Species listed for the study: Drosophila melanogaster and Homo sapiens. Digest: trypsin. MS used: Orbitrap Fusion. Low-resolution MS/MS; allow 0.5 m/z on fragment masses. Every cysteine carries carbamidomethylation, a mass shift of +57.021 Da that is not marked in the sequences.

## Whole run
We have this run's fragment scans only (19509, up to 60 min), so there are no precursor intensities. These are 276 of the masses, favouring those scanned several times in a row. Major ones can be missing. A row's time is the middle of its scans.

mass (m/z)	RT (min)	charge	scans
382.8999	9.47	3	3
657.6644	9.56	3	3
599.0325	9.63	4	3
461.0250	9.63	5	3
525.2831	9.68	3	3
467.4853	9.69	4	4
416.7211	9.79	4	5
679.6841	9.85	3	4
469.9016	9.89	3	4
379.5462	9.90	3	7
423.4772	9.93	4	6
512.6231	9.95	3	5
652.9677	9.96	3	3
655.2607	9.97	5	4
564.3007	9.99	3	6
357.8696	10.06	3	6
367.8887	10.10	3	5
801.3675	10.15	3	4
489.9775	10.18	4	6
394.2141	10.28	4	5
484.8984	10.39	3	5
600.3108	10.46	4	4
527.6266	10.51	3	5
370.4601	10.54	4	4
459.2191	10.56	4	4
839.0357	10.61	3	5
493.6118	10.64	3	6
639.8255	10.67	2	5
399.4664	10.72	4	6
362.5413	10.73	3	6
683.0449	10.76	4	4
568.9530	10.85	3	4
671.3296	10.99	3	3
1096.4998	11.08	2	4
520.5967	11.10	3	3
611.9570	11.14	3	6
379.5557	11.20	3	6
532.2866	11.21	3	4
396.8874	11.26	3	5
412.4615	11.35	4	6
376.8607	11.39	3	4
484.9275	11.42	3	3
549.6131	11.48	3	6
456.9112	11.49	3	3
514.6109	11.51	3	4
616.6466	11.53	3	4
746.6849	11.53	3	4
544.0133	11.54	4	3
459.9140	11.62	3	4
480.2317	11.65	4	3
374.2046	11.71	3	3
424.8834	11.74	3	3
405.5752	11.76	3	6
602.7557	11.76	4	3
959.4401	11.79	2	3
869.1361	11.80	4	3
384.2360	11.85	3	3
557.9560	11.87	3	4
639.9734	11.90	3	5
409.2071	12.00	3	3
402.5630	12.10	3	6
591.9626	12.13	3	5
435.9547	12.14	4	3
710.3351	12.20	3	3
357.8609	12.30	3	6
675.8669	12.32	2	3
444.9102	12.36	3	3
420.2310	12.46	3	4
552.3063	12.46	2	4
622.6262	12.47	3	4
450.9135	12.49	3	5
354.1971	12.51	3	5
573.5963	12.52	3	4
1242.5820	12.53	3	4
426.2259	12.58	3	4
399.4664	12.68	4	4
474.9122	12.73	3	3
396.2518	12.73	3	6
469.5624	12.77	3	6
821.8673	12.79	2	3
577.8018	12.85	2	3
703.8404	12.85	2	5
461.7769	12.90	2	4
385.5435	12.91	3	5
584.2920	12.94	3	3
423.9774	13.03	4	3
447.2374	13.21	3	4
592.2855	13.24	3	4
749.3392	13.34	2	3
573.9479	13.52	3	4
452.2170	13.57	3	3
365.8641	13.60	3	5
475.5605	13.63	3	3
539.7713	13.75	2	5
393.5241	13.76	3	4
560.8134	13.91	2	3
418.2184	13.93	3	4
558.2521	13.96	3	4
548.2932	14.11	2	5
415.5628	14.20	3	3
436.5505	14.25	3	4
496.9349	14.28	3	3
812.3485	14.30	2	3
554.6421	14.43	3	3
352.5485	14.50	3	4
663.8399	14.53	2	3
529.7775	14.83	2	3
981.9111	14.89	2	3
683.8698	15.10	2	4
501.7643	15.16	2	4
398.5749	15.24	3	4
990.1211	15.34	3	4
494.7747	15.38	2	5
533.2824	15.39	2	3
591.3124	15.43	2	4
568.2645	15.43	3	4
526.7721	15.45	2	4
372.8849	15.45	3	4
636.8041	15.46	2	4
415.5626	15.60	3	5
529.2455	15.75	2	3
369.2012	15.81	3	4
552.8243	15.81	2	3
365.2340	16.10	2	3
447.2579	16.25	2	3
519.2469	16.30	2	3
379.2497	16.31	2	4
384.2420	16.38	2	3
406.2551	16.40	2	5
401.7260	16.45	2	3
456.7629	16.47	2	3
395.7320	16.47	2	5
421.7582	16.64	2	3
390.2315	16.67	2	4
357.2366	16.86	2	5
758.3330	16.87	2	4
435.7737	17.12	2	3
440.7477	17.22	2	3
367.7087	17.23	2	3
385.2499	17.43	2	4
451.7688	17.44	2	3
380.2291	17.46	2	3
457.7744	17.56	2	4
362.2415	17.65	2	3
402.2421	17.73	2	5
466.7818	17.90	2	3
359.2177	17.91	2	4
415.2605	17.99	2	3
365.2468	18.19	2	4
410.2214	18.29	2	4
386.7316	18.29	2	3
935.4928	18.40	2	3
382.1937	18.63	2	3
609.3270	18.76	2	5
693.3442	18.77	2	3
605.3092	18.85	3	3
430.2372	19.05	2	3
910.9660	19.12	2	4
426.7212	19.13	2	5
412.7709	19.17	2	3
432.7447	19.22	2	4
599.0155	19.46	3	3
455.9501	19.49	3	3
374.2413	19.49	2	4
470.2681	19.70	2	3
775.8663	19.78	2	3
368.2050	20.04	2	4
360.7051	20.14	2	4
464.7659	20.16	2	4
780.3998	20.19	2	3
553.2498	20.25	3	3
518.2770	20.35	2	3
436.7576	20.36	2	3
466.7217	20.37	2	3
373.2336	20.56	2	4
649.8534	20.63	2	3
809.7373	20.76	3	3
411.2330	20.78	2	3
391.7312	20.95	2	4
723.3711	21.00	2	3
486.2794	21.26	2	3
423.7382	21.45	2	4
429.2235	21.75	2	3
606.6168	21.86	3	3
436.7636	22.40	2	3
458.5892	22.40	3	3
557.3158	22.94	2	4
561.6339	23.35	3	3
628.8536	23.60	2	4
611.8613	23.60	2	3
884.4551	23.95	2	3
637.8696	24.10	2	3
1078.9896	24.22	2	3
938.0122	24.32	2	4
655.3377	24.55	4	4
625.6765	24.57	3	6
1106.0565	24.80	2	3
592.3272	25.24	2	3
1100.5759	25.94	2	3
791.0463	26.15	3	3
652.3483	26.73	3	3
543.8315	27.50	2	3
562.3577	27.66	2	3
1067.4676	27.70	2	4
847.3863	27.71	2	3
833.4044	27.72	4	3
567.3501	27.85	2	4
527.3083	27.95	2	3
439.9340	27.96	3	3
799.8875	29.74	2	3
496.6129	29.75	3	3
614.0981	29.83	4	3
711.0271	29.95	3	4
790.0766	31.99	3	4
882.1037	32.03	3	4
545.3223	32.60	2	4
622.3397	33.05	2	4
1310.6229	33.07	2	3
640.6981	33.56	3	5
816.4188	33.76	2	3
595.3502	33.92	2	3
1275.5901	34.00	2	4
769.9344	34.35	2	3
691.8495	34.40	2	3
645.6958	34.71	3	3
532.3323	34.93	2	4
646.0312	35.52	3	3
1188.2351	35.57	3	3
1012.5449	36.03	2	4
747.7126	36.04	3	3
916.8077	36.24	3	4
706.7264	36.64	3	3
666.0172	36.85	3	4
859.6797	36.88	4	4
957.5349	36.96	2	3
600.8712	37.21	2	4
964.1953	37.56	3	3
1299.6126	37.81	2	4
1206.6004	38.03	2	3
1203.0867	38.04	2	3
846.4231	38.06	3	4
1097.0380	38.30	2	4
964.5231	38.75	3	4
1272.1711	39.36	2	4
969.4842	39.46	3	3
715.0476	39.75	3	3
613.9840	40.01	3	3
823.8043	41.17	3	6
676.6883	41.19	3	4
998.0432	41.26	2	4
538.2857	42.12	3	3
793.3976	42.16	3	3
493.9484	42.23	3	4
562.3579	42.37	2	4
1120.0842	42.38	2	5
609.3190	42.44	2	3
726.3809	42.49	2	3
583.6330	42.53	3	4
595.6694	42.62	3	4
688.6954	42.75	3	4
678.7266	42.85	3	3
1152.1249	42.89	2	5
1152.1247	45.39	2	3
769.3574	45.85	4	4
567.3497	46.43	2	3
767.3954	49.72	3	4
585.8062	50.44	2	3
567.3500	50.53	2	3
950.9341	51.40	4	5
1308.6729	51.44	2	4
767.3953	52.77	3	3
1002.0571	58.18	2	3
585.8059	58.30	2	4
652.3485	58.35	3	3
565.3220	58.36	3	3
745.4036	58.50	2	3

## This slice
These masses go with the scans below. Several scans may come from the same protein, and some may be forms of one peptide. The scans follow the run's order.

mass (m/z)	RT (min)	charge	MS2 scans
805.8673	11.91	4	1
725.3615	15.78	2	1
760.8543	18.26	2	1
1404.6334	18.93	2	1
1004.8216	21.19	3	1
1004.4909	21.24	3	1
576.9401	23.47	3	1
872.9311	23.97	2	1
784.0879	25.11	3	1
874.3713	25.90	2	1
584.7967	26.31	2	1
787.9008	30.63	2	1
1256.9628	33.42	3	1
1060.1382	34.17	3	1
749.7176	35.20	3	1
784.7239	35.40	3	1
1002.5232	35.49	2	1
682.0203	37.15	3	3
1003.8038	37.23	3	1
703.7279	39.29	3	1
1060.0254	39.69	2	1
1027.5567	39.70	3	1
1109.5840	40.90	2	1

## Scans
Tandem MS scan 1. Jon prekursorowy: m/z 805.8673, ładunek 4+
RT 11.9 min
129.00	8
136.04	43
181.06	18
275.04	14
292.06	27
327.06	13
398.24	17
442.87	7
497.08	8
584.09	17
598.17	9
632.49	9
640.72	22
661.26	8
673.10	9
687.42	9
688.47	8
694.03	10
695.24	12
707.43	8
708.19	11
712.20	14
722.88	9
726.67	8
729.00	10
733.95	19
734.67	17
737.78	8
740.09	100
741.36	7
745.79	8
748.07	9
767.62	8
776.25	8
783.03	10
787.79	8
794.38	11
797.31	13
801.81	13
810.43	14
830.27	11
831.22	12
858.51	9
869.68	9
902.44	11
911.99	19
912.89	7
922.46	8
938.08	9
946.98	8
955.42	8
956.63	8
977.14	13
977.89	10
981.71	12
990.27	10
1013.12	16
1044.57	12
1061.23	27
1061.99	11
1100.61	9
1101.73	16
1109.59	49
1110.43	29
What each peak is: immonium Y 136.04 | b2-17 275.04 | b2 292.06 | y7^2 442.87 | y20^3 740.09 | y21^3 783.03 | y15^2 830.27 | b17^2 902.44 | y16^2 911.99 | y17^2 955.42 | y19^2 1061.23 | b10 or y20-18^2 1100.61 | y20^2 1109.59
Best hit: YQPDNAADQPPNSYGQGHPNGQHISDKER [90%]
Protein: Eukaryotic translation initiation factor 2A (eIF2A, Q9VNX8, Drosophila melanogaster)

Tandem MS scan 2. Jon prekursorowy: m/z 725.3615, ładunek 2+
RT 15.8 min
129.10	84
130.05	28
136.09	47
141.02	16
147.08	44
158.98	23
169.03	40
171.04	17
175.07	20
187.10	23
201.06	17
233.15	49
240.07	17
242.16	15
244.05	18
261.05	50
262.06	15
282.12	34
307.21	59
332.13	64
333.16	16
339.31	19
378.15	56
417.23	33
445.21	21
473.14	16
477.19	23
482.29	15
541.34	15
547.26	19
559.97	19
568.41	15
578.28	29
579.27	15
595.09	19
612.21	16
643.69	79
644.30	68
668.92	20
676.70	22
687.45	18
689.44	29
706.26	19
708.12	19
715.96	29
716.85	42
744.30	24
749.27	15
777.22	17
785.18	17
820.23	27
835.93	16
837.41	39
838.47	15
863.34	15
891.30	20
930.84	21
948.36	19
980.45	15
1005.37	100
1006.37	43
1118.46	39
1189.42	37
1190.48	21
What each peak is: y1-18 129.10 | y1 147.08 | a2 233.15 | b2 261.05 | y2 307.21 | b3 332.13 | y3 378.15 | a4 417.23 | b4 445.21 | y4 477.19 | y10^2 559.97 | y5 578.28 | b6-18 612.21 | y12^2 643.69 | y6 706.26 | b7 744.30 | y7 820.23 | y8 948.36 | y9 1005.37 | y9 M+1 1006.37 | y10 1118.46 | y11 1189.42 | y11 M+1 1190.48
Best hit: YPALGQNQTVACK [99%]
Protein: Eukaryotic translation initiation factor 2A (eIF2A, Q9VNX8, Drosophila melanogaster)

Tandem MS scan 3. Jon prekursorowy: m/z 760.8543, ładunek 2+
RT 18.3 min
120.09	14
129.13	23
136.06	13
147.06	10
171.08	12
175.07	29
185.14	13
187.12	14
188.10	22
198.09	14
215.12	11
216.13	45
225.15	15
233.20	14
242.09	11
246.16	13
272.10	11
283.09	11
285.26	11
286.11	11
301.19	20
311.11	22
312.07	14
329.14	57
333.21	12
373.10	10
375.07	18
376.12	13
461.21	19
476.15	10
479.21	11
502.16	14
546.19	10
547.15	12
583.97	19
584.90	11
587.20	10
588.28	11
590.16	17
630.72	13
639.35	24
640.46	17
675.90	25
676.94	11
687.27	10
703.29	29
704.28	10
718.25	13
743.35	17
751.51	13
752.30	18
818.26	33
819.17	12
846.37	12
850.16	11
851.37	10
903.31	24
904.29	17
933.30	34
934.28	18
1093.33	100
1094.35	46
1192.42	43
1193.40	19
What each peak is: y1 175.07 | a2 188.10 | b2-18 198.09 | b2 216.13 | a3 301.19 | b3-18 311.11 | b3 329.14 | y3 333.21 | y4 461.21 | y9^2 547.15 | b5 588.28 | y5 590.16 | y6 703.29 | y6 M+1 704.28 | y7 or b7 818.26 | a8 903.31 | y8 933.30 | y8 M+1 934.28 | y9 1093.33 | y9 M+1 1094.35 | y10 1192.42 | y10 M+1 1193.40
Best hit: NTLVCDDLEQGTR [99%]
Protein: Structural maintenance of chromosomes protein (glu, Q9U6I2, Drosophila melanogaster)

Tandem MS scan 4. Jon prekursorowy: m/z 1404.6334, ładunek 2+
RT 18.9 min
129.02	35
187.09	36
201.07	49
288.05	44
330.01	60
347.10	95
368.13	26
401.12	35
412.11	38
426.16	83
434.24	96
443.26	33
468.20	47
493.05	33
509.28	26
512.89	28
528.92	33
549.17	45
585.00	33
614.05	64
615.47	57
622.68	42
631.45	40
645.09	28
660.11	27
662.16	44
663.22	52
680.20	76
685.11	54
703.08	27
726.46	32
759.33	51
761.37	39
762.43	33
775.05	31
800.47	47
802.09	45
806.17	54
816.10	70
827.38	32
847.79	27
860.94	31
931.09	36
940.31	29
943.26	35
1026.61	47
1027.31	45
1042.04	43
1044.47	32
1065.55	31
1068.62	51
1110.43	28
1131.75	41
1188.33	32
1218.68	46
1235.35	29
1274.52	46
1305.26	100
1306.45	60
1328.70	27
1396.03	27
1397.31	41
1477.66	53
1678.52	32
What each peak is: none made
Best hit: none found

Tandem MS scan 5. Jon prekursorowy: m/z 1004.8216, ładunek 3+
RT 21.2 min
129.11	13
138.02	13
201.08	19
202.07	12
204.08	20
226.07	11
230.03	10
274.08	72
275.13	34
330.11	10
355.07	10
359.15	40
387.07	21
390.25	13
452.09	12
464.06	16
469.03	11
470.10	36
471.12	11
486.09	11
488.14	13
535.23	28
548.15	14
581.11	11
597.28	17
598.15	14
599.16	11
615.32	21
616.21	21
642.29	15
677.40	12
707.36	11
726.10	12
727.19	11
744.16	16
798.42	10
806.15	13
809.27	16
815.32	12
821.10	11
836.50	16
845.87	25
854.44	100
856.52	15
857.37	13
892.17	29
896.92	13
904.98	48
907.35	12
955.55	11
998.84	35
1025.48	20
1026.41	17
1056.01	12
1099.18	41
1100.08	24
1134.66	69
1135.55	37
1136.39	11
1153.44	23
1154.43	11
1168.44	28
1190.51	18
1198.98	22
What each peak is: y2^2 or b3^2 138.02 | b3 274.08 | y2 275.13 | a4 359.15 | b4 387.07 | y3 390.25 | b5-18 or y8^2 470.10 | b5 488.14 | y5 548.15 | b6 616.21 | y12^2 or b14-18^2 677.40 | b7 744.16 | y7 809.27 | b8 815.32 | y15^2 or b17-18^2 821.10 | y16^2 856.52 | y17^2 892.17 | y9 1025.48 | y21^2 1099.18 | y22^2 1134.66 | y10 1153.44 | y10 M+1 1154.43 | y23^2 1198.98
Best hit: TGDITQQASNNVAASSITVQSENFSADKK selected as M+1 [75%]; alternatively TGDITQQASNN[+0.9840]VAASSITVQSENFSADKK [5%]; alternatively TGDITQQASN[+0.9840]NVAASSITVQSENFSADKK [5%]
Protein: NAD(+) hydrolase sarm1 (Sarm, Q6IDD9, Drosophila melanogaster)

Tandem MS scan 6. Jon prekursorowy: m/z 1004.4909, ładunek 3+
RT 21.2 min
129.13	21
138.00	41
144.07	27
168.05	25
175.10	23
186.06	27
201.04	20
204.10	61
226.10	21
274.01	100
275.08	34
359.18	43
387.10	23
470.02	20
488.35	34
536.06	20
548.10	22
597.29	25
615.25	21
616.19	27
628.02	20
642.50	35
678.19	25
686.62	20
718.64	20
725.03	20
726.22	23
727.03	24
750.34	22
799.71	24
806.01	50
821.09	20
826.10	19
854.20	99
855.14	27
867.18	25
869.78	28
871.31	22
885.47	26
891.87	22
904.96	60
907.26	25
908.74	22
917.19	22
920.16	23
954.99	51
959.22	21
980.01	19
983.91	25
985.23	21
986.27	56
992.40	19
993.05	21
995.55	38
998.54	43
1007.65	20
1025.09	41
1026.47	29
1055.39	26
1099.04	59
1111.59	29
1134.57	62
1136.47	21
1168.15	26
What each peak is: b3 274.01 | y2 275.08 | b4 387.10 | y5 548.10 | b6 616.19 | y18^3 628.02 | b7-18 726.22 | y15^2 or b17-18^2 821.09 | b18-18^2 871.31 | y17^2 891.87 | y20^2 1055.39 | y21^2 1099.04 | y22^2 1134.57 | y10-17 1136.47
Best hit: TGDITQQASNNVAASSITVQSENFSADKK [99%]
Protein: NAD(+) hydrolase sarm1 (Sarm, Q6IDD9, Drosophila melanogaster)

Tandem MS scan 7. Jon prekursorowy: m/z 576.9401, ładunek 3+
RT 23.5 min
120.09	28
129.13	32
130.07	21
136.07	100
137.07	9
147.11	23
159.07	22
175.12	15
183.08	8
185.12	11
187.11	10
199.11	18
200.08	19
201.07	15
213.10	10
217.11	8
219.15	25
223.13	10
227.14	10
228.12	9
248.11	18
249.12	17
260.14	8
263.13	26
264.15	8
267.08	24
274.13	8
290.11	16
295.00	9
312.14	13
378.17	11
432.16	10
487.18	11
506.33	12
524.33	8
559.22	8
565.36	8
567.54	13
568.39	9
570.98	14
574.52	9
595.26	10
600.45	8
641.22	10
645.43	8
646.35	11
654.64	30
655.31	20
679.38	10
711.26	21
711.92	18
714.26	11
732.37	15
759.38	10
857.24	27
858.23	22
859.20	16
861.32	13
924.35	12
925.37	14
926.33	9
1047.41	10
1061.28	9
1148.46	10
What each peak is: y1-18 129.13 | immonium Y 136.07 | y1 147.11 | immonium W 159.07 | y2 248.11 | b3-18 290.11 | y4 432.16 | y8^2 524.33 | precursor-18^3 570.98 | y5 595.26 | y10^2 654.64 | y11^2 711.26 | y6 732.37 | y7 861.32 | y8 1047.41 | y9 1148.46
Best hit: GSYLCTWEHYAITK [99%]
Protein: Eukaryotic translation initiation factor 2A (eIF2A, Q9VNX8, Drosophila melanogaster)

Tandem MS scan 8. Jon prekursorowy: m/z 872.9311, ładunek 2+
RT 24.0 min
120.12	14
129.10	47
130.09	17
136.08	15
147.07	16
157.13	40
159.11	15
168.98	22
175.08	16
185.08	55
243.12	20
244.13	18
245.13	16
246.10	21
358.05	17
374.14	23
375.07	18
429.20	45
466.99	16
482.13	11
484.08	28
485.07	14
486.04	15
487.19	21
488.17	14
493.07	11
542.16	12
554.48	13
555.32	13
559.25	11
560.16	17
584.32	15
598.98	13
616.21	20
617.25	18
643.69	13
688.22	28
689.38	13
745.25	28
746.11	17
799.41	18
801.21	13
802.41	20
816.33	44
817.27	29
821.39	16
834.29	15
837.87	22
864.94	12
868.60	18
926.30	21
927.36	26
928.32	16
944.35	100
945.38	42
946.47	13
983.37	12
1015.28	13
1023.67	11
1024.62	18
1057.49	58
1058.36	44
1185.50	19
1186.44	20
What each peak is: a2 157.13 | y1 175.08 | b2 185.08 | y2 246.10 | y3 374.14 | b4 429.20 | y4 487.19 | b5-18 542.16 | b5 560.16 | y5 616.21 | b6 688.22 | b6 M+1 689.38 | y6 745.25 | y6 M+1 746.11 | b7 801.21 | y7 816.33 | y7 M+1 817.27 | y8-17 927.36 | y8-17 M+1 928.32 | y8 944.35 | y8 M+1 945.38 | b9-17 983.37 | y9 1057.49 | y9 M+1 1058.36 | y10 1185.50
Best hit: ALEDMQIQAEELQAR [99%]
Protein: Structural maintenance of chromosomes protein (glu, Q9U6I2, Drosophila melanogaster)

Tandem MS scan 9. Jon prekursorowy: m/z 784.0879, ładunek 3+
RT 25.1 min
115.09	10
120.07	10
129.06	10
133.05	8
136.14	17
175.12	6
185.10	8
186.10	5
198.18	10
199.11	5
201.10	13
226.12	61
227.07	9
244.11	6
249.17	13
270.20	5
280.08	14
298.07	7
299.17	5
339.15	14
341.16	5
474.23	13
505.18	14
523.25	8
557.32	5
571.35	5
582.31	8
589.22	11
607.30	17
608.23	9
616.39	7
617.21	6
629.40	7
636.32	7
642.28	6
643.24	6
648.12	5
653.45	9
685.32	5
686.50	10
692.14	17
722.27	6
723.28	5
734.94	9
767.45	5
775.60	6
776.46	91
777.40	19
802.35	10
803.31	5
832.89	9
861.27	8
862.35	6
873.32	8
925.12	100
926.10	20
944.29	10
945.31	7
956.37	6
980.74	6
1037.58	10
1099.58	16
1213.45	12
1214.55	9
What each peak is: immonium Y 136.14 | y1 175.12 | a2 249.17 | y4 474.23 | b5-17 582.31 | y5 589.22 | y13^2 607.30 | y22^3 692.14 | y17-18^2 767.45 | y17^2 776.46 | y8 802.35 | y18^2 832.89 | y9 873.32 | y20^2 925.12 | y10 944.29 | y10 M+1 945.31 | y22^2 1037.58 | y13 1213.45 | y13 M+1 1214.55
Best hit: YLPQPSIPGLAPTAAAGGVN[+0.9840]GNKR [95%]
Protein: Eukaryotic translation initiation factor 2A (eIF2A, Q9VNX8, Drosophila melanogaster)

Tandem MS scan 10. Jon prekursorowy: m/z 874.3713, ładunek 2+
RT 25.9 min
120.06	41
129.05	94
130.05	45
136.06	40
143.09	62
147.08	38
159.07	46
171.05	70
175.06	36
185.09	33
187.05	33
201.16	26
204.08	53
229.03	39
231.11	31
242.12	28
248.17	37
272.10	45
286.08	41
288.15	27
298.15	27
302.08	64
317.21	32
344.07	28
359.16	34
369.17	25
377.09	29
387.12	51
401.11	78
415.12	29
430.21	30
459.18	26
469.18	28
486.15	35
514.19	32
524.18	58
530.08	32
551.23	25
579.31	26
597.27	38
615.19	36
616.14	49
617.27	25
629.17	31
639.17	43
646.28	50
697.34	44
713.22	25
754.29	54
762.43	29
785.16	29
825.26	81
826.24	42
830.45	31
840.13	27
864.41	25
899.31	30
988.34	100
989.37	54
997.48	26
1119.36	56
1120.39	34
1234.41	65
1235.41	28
What each peak is: immonium F 120.06 | y1-18 129.05 | immonium Y 136.06 | a2 143.09 | y1 147.08 | b2 171.05 | y2 248.17 | b3 286.08 | y3 377.09 | b4 401.11 | b5 514.19 | y4 524.18 | y9-18^2 551.23 | b6 629.17 | y5 639.17 | y6 754.29 | y7 825.26 | y7 M+1 826.24 | y8 988.34 | y8 M+1 989.37 | y9 1119.36 | y9 M+1 1120.39 | y10 1234.41 | y10 M+1 1235.41
Best hit: VADDIDMYADDFETK [99%]
Protein: CD2 antigen cytoplasmic tail-binding protein 2 homolog (holn1, Q9VKV5, Drosophila melanogaster)

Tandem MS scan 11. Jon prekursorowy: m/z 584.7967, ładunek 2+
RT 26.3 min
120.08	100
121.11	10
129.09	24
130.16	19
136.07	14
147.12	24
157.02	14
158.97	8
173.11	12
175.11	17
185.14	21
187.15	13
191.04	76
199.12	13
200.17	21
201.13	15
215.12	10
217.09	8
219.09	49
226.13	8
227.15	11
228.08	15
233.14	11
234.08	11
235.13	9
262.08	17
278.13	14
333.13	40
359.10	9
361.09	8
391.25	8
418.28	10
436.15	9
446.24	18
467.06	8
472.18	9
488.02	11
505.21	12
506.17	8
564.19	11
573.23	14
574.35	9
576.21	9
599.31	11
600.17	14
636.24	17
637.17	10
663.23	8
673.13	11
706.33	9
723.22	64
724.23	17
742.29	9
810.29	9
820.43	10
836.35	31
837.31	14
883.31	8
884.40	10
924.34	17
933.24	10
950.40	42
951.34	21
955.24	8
What each peak is: immonium F 120.08 | y1-18 129.09 | y1 147.12 | a2 191.04 | b2 219.09 | y2 278.13 | b3 333.13 | y3 391.25 | a4 418.28 | b4 446.24 | y4 505.21 | y5 636.24 | y6-17 706.33 | y6 723.22 | y6 M+1 724.23 | y7 836.35 | y7 M+1 837.31 | y8 950.40 | y8 M+1 951.34
Best hit: AFNLSMNLMK [99%]
Protein: CD2 antigen cytoplasmic tail-binding protein 2 homolog (holn1, Q9VKV5, Drosophila melanogaster)

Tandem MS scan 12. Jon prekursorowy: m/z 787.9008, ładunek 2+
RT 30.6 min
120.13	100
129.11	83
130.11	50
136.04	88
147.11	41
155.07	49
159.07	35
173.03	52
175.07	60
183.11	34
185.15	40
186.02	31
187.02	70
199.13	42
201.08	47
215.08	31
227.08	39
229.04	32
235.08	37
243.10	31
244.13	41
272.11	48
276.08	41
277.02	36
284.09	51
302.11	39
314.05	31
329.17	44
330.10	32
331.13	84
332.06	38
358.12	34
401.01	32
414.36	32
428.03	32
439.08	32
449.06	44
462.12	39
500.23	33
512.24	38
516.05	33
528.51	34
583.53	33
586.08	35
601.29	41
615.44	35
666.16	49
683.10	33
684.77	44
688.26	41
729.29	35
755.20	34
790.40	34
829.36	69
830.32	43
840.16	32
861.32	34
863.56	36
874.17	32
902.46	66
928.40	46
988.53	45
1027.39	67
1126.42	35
What each peak is: immonium F 120.13 | immonium Y 136.04 | y1 147.11 | b2-18 155.07 | b2 173.03 | b3-18 284.09 | b3 302.11 | y3 331.13 | b4 449.06 | y4 462.12 | y6 666.16 | y7 829.36 | y7 M+1 830.32 | y8 928.40 | y9 1027.39 | y10 1126.42
Best hit: ATEFVVVYGFMPSK [99%]
Protein: Eukaryotic translation initiation factor 2A (eIF2A, Q9VNX8, Drosophila melanogaster)

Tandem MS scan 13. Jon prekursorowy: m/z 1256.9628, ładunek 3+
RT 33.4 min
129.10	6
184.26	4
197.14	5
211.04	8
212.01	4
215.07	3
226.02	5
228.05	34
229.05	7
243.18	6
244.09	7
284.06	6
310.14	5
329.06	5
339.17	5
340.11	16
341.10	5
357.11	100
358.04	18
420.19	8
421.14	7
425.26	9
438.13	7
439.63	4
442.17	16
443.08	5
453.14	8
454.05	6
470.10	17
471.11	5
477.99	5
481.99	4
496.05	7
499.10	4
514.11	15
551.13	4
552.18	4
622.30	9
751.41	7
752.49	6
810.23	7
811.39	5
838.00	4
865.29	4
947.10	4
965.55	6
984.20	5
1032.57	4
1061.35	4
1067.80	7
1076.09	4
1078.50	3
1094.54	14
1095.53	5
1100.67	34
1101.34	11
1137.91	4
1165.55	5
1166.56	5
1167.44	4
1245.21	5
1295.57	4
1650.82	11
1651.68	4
What each peak is: y1-18 129.10 | b2-17 211.04 | b2 228.05 | y2 310.14 | a3 329.06 | b3-18 339.17 | b3-17 340.11 | b3 357.11 | b3 M+1 358.04 | y3-18 420.19 | y3 438.13 | a4 442.17 | b4-17 453.14 | b4 470.10 | b4 M+1 471.11 | y4 551.13 | y5 622.30 | y6 751.41 | y8 965.55 | y18^2 1076.09 | y9 1094.54 | y9 M+1 1095.53 | y29^3 1100.67 | y10 1165.55 | y21^2 1245.21
Best hit: LNEIPGETEPQAPLKELNEEELEAETLEALQYK selected as M+1 [85%]
Protein: Structural maintenance of chromosomes protein (glu, Q9U6I2, Drosophila melanogaster)

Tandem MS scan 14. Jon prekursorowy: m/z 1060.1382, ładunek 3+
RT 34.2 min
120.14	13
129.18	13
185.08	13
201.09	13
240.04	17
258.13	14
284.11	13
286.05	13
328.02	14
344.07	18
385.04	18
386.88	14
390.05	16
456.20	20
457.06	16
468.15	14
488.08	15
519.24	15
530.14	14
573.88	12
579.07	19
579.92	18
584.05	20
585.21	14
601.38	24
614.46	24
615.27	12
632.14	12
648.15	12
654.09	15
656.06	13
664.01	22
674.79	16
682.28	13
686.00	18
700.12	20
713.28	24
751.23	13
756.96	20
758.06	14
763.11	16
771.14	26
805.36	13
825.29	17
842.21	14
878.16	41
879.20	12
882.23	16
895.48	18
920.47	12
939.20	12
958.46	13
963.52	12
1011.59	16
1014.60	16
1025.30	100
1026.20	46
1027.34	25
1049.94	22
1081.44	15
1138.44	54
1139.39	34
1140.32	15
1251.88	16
What each peak is: immonium F 120.14 | y2-18 258.13 | b3 328.02 | y4 390.05 | b4 456.20 | y5 519.24 | b5 584.05 | y6 648.15 | b6 713.28 | y7 763.11 | b7-17 825.29 | b7 842.21 | y8 878.16 | y8 M+1 879.20 | y19^2 1011.59 | y9 1025.30 | y9 M+1 1026.20 | y10 1138.44 | y10 M+1 1139.39
Best hit: AQQQQEEEDAAVDALDDALIFDDEEGGTR [99%]
Protein: Structural maintenance of chromosomes protein (glu, Q9U6I2, Drosophila melanogaster)

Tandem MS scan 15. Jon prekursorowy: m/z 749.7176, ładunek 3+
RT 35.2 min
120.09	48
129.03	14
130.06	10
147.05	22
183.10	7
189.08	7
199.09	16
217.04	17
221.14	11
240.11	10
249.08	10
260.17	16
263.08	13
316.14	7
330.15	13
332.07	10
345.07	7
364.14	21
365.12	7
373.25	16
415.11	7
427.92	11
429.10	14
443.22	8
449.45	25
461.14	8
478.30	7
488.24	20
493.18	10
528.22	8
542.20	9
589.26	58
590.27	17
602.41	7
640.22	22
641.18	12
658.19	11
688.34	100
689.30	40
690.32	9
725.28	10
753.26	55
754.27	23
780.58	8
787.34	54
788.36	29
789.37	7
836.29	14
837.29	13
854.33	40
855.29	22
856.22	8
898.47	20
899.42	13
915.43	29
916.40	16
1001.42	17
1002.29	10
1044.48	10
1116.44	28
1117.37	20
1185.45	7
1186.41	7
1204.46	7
What each peak is: immonium F 120.09 | y1-18 129.03 | y1 147.05 | y2 260.17 | b3-17 316.14 | y3 373.25 | b7^2 427.92 | y4 488.24 | b4 493.18 | y5 589.26 | y5 M+1 590.27 | b10^2 602.41 | b5 640.22 | b5 M+1 641.18 | b11-17^2 or b11-18^2 658.19 | y6 688.34 | y6 M+1 689.30 | a6 725.28 | b6 753.26 | b6 M+1 754.27 | b13^2 780.58 | y7 787.34 | y7 M+1 788.36 | b7-18 836.29 | b7 854.33 | b7 M+1 855.29 | y8-17 898.47 | y8-17 M+1 899.42 | y8 915.43 | y8 M+1 916.40 | b8 1001.42 | b8 M+1 1002.29 | y9 1044.48 | b9 1116.44 | b9 M+1 1117.37 | b10-18 1185.45 | b10-17 1186.41
Best hit: KGFCFITFDSEQVVTDLLK [99%]
Protein: RNA-binding protein squid (sqd, Q08473, Drosophila melanogaster)

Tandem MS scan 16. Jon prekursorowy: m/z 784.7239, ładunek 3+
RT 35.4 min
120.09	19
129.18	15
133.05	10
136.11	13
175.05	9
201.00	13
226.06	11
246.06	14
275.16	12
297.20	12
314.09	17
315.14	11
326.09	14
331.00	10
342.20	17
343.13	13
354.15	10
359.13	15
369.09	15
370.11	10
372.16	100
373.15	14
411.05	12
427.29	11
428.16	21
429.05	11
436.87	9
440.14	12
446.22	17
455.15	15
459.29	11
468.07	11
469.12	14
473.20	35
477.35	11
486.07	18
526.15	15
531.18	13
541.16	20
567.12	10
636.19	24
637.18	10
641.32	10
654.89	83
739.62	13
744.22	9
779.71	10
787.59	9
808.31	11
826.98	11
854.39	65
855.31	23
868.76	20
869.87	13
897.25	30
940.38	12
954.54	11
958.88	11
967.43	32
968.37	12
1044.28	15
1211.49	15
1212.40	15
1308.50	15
What each peak is: immonium F 120.09 | immonium Y 136.11 | y2-17 201.00 | b3 246.06 | y3 275.16 | y4-18 354.15 | b4 359.13 | y4 372.16 | y4 M+1 373.15 | b5 446.22 | y5-18 455.15 | y5 473.20 | a6 531.18 | b6-18 541.16 | y6 636.19 | y6 M+1 637.18 | y12^2 654.89 | y8 854.39 | y8 M+1 855.31 | y16^2 868.76 | y17^2 897.25 | b18^2 940.38 | y9 967.43 | y9 M+1 968.37 | b11 1044.28 | y11 1211.49 | y12 1308.50
Best hit: GGMLSLGPGNCPPFLAFYTPGAK [99%]
Protein: Eukaryotic translation initiation factor 2A (eIF2A, Q9VNX8, Drosophila melanogaster)

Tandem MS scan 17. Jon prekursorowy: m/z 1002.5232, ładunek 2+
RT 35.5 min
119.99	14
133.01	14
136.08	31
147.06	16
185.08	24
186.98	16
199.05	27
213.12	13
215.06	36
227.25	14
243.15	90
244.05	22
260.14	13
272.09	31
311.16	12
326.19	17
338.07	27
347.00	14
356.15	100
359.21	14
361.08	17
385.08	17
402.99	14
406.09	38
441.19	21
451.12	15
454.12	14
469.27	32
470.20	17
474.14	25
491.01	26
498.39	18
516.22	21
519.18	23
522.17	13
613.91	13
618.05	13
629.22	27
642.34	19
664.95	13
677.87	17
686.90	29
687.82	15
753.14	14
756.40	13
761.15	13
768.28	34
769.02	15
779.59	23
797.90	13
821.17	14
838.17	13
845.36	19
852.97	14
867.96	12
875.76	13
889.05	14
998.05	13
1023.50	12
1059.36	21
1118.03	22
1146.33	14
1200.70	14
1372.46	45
What each peak is: immonium Y 136.08 | a2 215.06 | b2 243.15 | y2 272.09 | b3-18 338.07 | b3 356.15 | y3-18 385.08 | a4 441.19 | b4 469.27 | y4 516.22 | y5 629.22 | y12^2 686.90 | y13^2 768.28 | y7 845.36 | y9 1059.36 | y12 1372.46
Best hit: ELLIYPTDDVSEIIMPR [99%]
Protein: Zizimin, isoform K (Ziz, M9PCG3, Drosophila melanogaster)

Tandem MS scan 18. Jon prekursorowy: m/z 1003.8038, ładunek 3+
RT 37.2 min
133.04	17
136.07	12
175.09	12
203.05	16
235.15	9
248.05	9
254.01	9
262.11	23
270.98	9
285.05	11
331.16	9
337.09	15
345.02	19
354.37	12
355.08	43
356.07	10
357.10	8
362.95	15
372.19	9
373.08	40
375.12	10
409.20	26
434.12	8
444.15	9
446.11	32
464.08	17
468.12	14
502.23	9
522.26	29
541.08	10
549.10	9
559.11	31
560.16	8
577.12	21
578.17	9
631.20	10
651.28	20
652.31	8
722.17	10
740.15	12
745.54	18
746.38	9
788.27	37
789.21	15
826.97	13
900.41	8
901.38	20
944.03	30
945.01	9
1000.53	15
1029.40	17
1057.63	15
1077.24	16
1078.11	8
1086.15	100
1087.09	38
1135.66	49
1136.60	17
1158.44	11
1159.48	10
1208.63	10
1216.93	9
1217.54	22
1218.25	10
What each peak is: immonium Y 136.07 | y1 175.09 | b2 203.05 | y2 262.11 | b3-18 345.02 | b3 362.95 | y3 409.20 | b4-18 446.11 | b4 464.08 | y4 522.26 | b5-18 559.11 | b5-18 M+1 560.16 | b5 577.12 | b5 M+1 578.17 | y5 651.28 | y5 M+1 652.31 | b6 740.15 | y12^2 745.54 | y6 788.27 | y6 M+1 789.21 | y13^2 826.97 | y14^2 900.41 | y7 901.38 | y15^2 944.03 | y16^2 1000.53 | y8 1029.40 | y17^2 1057.63 | y18^2 1086.15 | y19^2 1135.66 | y9 1158.44 | y9 M+1 1159.48 | y20^2 1217.54
Best hit: DSCTLYVGNLSFYTTEEQIHELFSR [99%]
Protein: Nuclear cap-binding protein subunit 2 (Cbp20, Q9V3L6, Drosophila melanogaster)

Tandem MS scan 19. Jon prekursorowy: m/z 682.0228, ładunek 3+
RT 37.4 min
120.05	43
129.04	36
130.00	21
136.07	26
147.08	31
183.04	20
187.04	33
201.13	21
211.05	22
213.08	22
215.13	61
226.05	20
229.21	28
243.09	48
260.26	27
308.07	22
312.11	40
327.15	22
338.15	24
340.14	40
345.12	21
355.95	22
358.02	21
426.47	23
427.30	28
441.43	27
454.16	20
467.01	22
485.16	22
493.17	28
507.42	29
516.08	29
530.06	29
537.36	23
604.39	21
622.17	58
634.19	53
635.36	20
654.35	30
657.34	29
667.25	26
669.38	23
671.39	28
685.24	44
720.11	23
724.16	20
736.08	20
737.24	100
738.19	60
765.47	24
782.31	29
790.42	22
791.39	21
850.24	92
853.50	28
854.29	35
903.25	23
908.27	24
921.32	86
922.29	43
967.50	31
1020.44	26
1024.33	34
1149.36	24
What each peak is: y1-18 129.04 | y1 147.08 | a2 215.13 | b2 243.09 | b3-18 338.15 | b4 485.16 | y4 493.17 | y5 622.17 | b12^2 654.35 | b6-18 667.25 | y12-18^2 671.39 | b6 685.24 | y13^2 724.16 | y6 737.24 | y6 M+1 738.19 | b7 782.31 | y7 850.24 | y8 921.32 | y8 M+1 922.29 | y9 1020.44 | b9 1024.33 | y10 1149.36
Best hit: EIIELSPIEVAIDEMQSK [99%]
Protein: Zizimin, isoform K (Ziz, M9PCG3, Drosophila melanogaster)

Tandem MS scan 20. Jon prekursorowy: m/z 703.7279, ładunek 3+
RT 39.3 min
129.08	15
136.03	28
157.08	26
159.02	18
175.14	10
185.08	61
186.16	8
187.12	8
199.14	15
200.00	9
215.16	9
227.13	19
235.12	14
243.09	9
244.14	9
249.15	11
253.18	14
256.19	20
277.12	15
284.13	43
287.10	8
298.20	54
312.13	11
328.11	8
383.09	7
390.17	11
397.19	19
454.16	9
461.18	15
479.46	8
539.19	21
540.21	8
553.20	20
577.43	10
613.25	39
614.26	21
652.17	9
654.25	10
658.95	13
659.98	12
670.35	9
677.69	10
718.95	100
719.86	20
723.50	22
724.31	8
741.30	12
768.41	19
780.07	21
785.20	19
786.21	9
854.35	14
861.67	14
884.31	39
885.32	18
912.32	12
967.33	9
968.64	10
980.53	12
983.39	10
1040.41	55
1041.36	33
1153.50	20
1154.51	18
What each peak is: immonium Y 136.03 | immonium W 159.02 | y1 175.14 | b2 185.08 | b3 298.20 | y2 312.13 | a4 383.09 | y4 539.19 | y4 M+1 540.21 | y10^2 577.43 | b11^2 613.25 | y5 654.25 | y11^2 670.35 | y12^2 718.95 | y13^2 768.41 | y6 785.20 | y6 M+1 786.21 | y7 884.31 | y7 M+1 885.32 | y8 983.39 | y9 1040.41 | y9 M+1 1041.36 | y10 1153.50
Best hit: IALLYVPWLGVVMDNIHR [99%]
Protein: Zizimin, isoform K (Ziz, M9PCG3, Drosophila melanogaster)

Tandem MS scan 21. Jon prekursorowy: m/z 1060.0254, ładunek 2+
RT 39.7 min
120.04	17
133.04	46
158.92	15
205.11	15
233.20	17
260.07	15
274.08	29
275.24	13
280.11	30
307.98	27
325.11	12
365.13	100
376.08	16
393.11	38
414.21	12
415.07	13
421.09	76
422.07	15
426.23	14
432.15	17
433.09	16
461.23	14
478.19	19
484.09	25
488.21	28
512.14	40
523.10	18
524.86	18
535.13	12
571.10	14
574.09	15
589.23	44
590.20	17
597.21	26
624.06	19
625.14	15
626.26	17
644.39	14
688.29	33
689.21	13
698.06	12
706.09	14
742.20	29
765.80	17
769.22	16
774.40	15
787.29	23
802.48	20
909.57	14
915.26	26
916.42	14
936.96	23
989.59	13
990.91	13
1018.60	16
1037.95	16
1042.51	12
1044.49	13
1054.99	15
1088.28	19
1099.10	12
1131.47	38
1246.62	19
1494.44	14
Against scan 15, the neutral mass is about 128.09 Da lighter. The peaks in common include that scan's y2, y4, y5, y6, y7, y8 and y9. Shifted by that mass: that scan's b4 to 365.13 (b3 here), b5 to 512.14 (b4 here).
What each peak is: immonium F 120.04 | b2 205.11 | y2 260.07 | b3 365.13 | a4 484.09 | y4 488.21 | b4 512.14 | y5 589.23 | y5 M+1 590.20 | a5 597.21 | y11^2 624.06 | y6 688.29 | y6 M+1 689.21 | y7 787.29 | y8 915.26 | y8 M+1 916.42 | y9 1044.49 | y10 1131.47 | y11 1246.62 | y13 1494.44
Best hit: GFCFITFDSEQVVTDLLK [99%]
Protein: RNA-binding protein squid (sqd, Q08473, Drosophila melanogaster)

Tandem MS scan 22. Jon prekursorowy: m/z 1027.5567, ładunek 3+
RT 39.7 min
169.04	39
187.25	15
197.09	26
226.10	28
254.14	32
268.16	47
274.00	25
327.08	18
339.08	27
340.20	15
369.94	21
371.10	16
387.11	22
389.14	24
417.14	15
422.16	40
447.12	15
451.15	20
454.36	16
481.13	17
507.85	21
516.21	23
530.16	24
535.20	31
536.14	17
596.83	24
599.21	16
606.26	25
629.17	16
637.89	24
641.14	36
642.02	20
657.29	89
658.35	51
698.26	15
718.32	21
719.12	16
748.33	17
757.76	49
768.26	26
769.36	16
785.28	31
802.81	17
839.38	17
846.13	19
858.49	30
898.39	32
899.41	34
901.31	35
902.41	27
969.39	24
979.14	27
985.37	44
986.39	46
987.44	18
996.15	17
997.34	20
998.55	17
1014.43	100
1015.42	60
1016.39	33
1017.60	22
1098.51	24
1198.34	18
What each peak is: b2 274.00 | b3 387.11 | y4 447.12 | b4 516.21 | y6 657.29 | y14^2 757.76 | y7-17 768.26 | y7-17 M+1 769.36 | y7 785.28 | y8 898.39 | b7 901.31 | y9 or y19^2 985.37 | a8 986.39 | b8-17 997.34 | b8 1014.43 | b8 M+1 1015.42 | y10 1098.51
Best hit: ICLEEQQLPVAATLPVGYLSIQPLGWGK [90%]
Protein: Zizimin, isoform K (Ziz, M9PCG3, Drosophila melanogaster)

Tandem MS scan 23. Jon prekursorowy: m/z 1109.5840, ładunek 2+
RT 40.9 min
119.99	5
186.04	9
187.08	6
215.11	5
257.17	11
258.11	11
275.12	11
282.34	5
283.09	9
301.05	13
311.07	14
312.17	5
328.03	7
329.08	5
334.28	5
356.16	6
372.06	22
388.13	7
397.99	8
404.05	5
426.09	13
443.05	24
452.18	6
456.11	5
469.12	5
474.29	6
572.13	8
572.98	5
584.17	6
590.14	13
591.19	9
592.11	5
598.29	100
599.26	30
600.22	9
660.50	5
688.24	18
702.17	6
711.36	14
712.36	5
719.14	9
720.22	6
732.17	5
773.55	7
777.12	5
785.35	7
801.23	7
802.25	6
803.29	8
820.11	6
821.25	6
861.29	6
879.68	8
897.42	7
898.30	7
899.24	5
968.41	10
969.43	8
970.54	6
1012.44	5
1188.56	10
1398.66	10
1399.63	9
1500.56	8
What each peak is: immonium F 119.99 | y2-18 257.17 | y2-17 258.11 | y2 275.12 | b3-18 283.09 | b3 301.05 | b4 372.06 | y3 388.13 | b5-17 426.09 | b5 443.05 | b6-18 572.13 | b6 590.14 | y5 598.29 | y5 M+1 599.26 | b7-17 702.17 | y6 711.36 | y6 M+1 712.36 | b7 719.14 | b8-17 803.29 | b8 820.11 | y7 897.42 | y8 968.41 | y8 M+1 969.43 | b10-18 1012.44 | y10 1188.56 | y12 1398.66 | y12 M+1 1399.63
Best hit: DANAAFETPIGYAWLPLLQK [99%]
Protein: Zizimin, isoform K (Ziz, M9PCG3, Drosophila melanogaster)

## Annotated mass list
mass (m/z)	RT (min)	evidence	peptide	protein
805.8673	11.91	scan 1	YQPDNAADQPPNSYGQGHPNGQHISDKER	eIF2A
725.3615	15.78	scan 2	YPALGQNQTVACK	eIF2A
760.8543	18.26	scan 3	NTLVCDDLEQGTR	glu
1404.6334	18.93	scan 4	unlabelled	-
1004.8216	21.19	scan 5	TGDITQQASNNVAASSITVQSENFSADKK selected as M+1 (modification uncertain)	Sarm
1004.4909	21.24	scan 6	TGDITQQASNNVAASSITVQSENFSADKK	Sarm
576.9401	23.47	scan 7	GSYLCTWEHYAITK	eIF2A
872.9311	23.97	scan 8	ALEDMQIQAEELQAR	glu
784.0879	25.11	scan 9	YLPQPSIPGLAPTAAAGGVN[+0.9840]GNKR	eIF2A
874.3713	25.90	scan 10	VADDIDMYADDFETK	holn1
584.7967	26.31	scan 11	AFNLSMNLMK	holn1
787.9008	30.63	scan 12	ATEFVVVYGFMPSK	eIF2A
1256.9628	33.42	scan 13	LNEIPGETEPQAPLKELNEEELEAETLEALQYK selected as M+1	glu
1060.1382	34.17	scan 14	AQQQQEEEDAAVDALDDALIFDDEEGGTR	glu
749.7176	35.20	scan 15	KGFCFITFDSEQVVTDLLK	sqd
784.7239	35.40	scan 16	GGMLSLGPGNCPPFLAFYTPGAK	eIF2A
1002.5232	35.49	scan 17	ELLIYPTDDVSEIIMPR	Ziz
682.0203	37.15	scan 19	EIIELSPIEVAIDEMQSK	Ziz
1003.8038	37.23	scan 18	DSCTLYVGNLSFYTTEEQIHELFSR	Cbp20
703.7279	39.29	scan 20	IALLYVPWLGVVMDNIHR	Ziz
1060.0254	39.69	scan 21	GFCFITFDSEQVVTDLLK	sqd
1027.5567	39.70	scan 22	ICLEEQQLPVAATLPVGYLSIQPLGWGK	Ziz
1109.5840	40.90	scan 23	DANAAFETPIGYAWLPLLQK	Ziz

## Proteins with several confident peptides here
- Scans 1, 2, 7, 9, 12 and 16: 6 peptides of Eukaryotic translation initiation factor 2A (eIF2A, Q9VNX8, Drosophila melanogaster). These scans cover residues 99-112, 187-209, 220-232, 301-314, 479-502 and 560-588 of its 638 residues.
- Scans 3, 8, 13 and 14: 4 peptides of Structural maintenance of chromosomes protein (glu, Q9U6I2, Drosophila melanogaster). These scans cover residues 36-64, 720-732, 789-803 and 1058-1090 of its 1409 residues.
- Scans 10 and 11: 2 peptides of CD2 antigen cytoplasmic tail-binding protein 2 homolog (holn1, Q9VKV5, Drosophila melanogaster). These scans cover residues 128-137 and 225-239 of its 319 residues.
- Scans 15 and 21: 2 peptides of RNA-binding protein squid (sqd, Q08473, Drosophila melanogaster). These scans cover residues 177-195 of its 344 residues.
- Scans 17, 19, 20, 22 and 23: 5 peptides of Zizimin, isoform K (Ziz, M9PCG3, Drosophila melanogaster). These scans cover residues 61-77, 898-917, 920-947, 1321-1338 and 2113-2130 of its 2298 residues.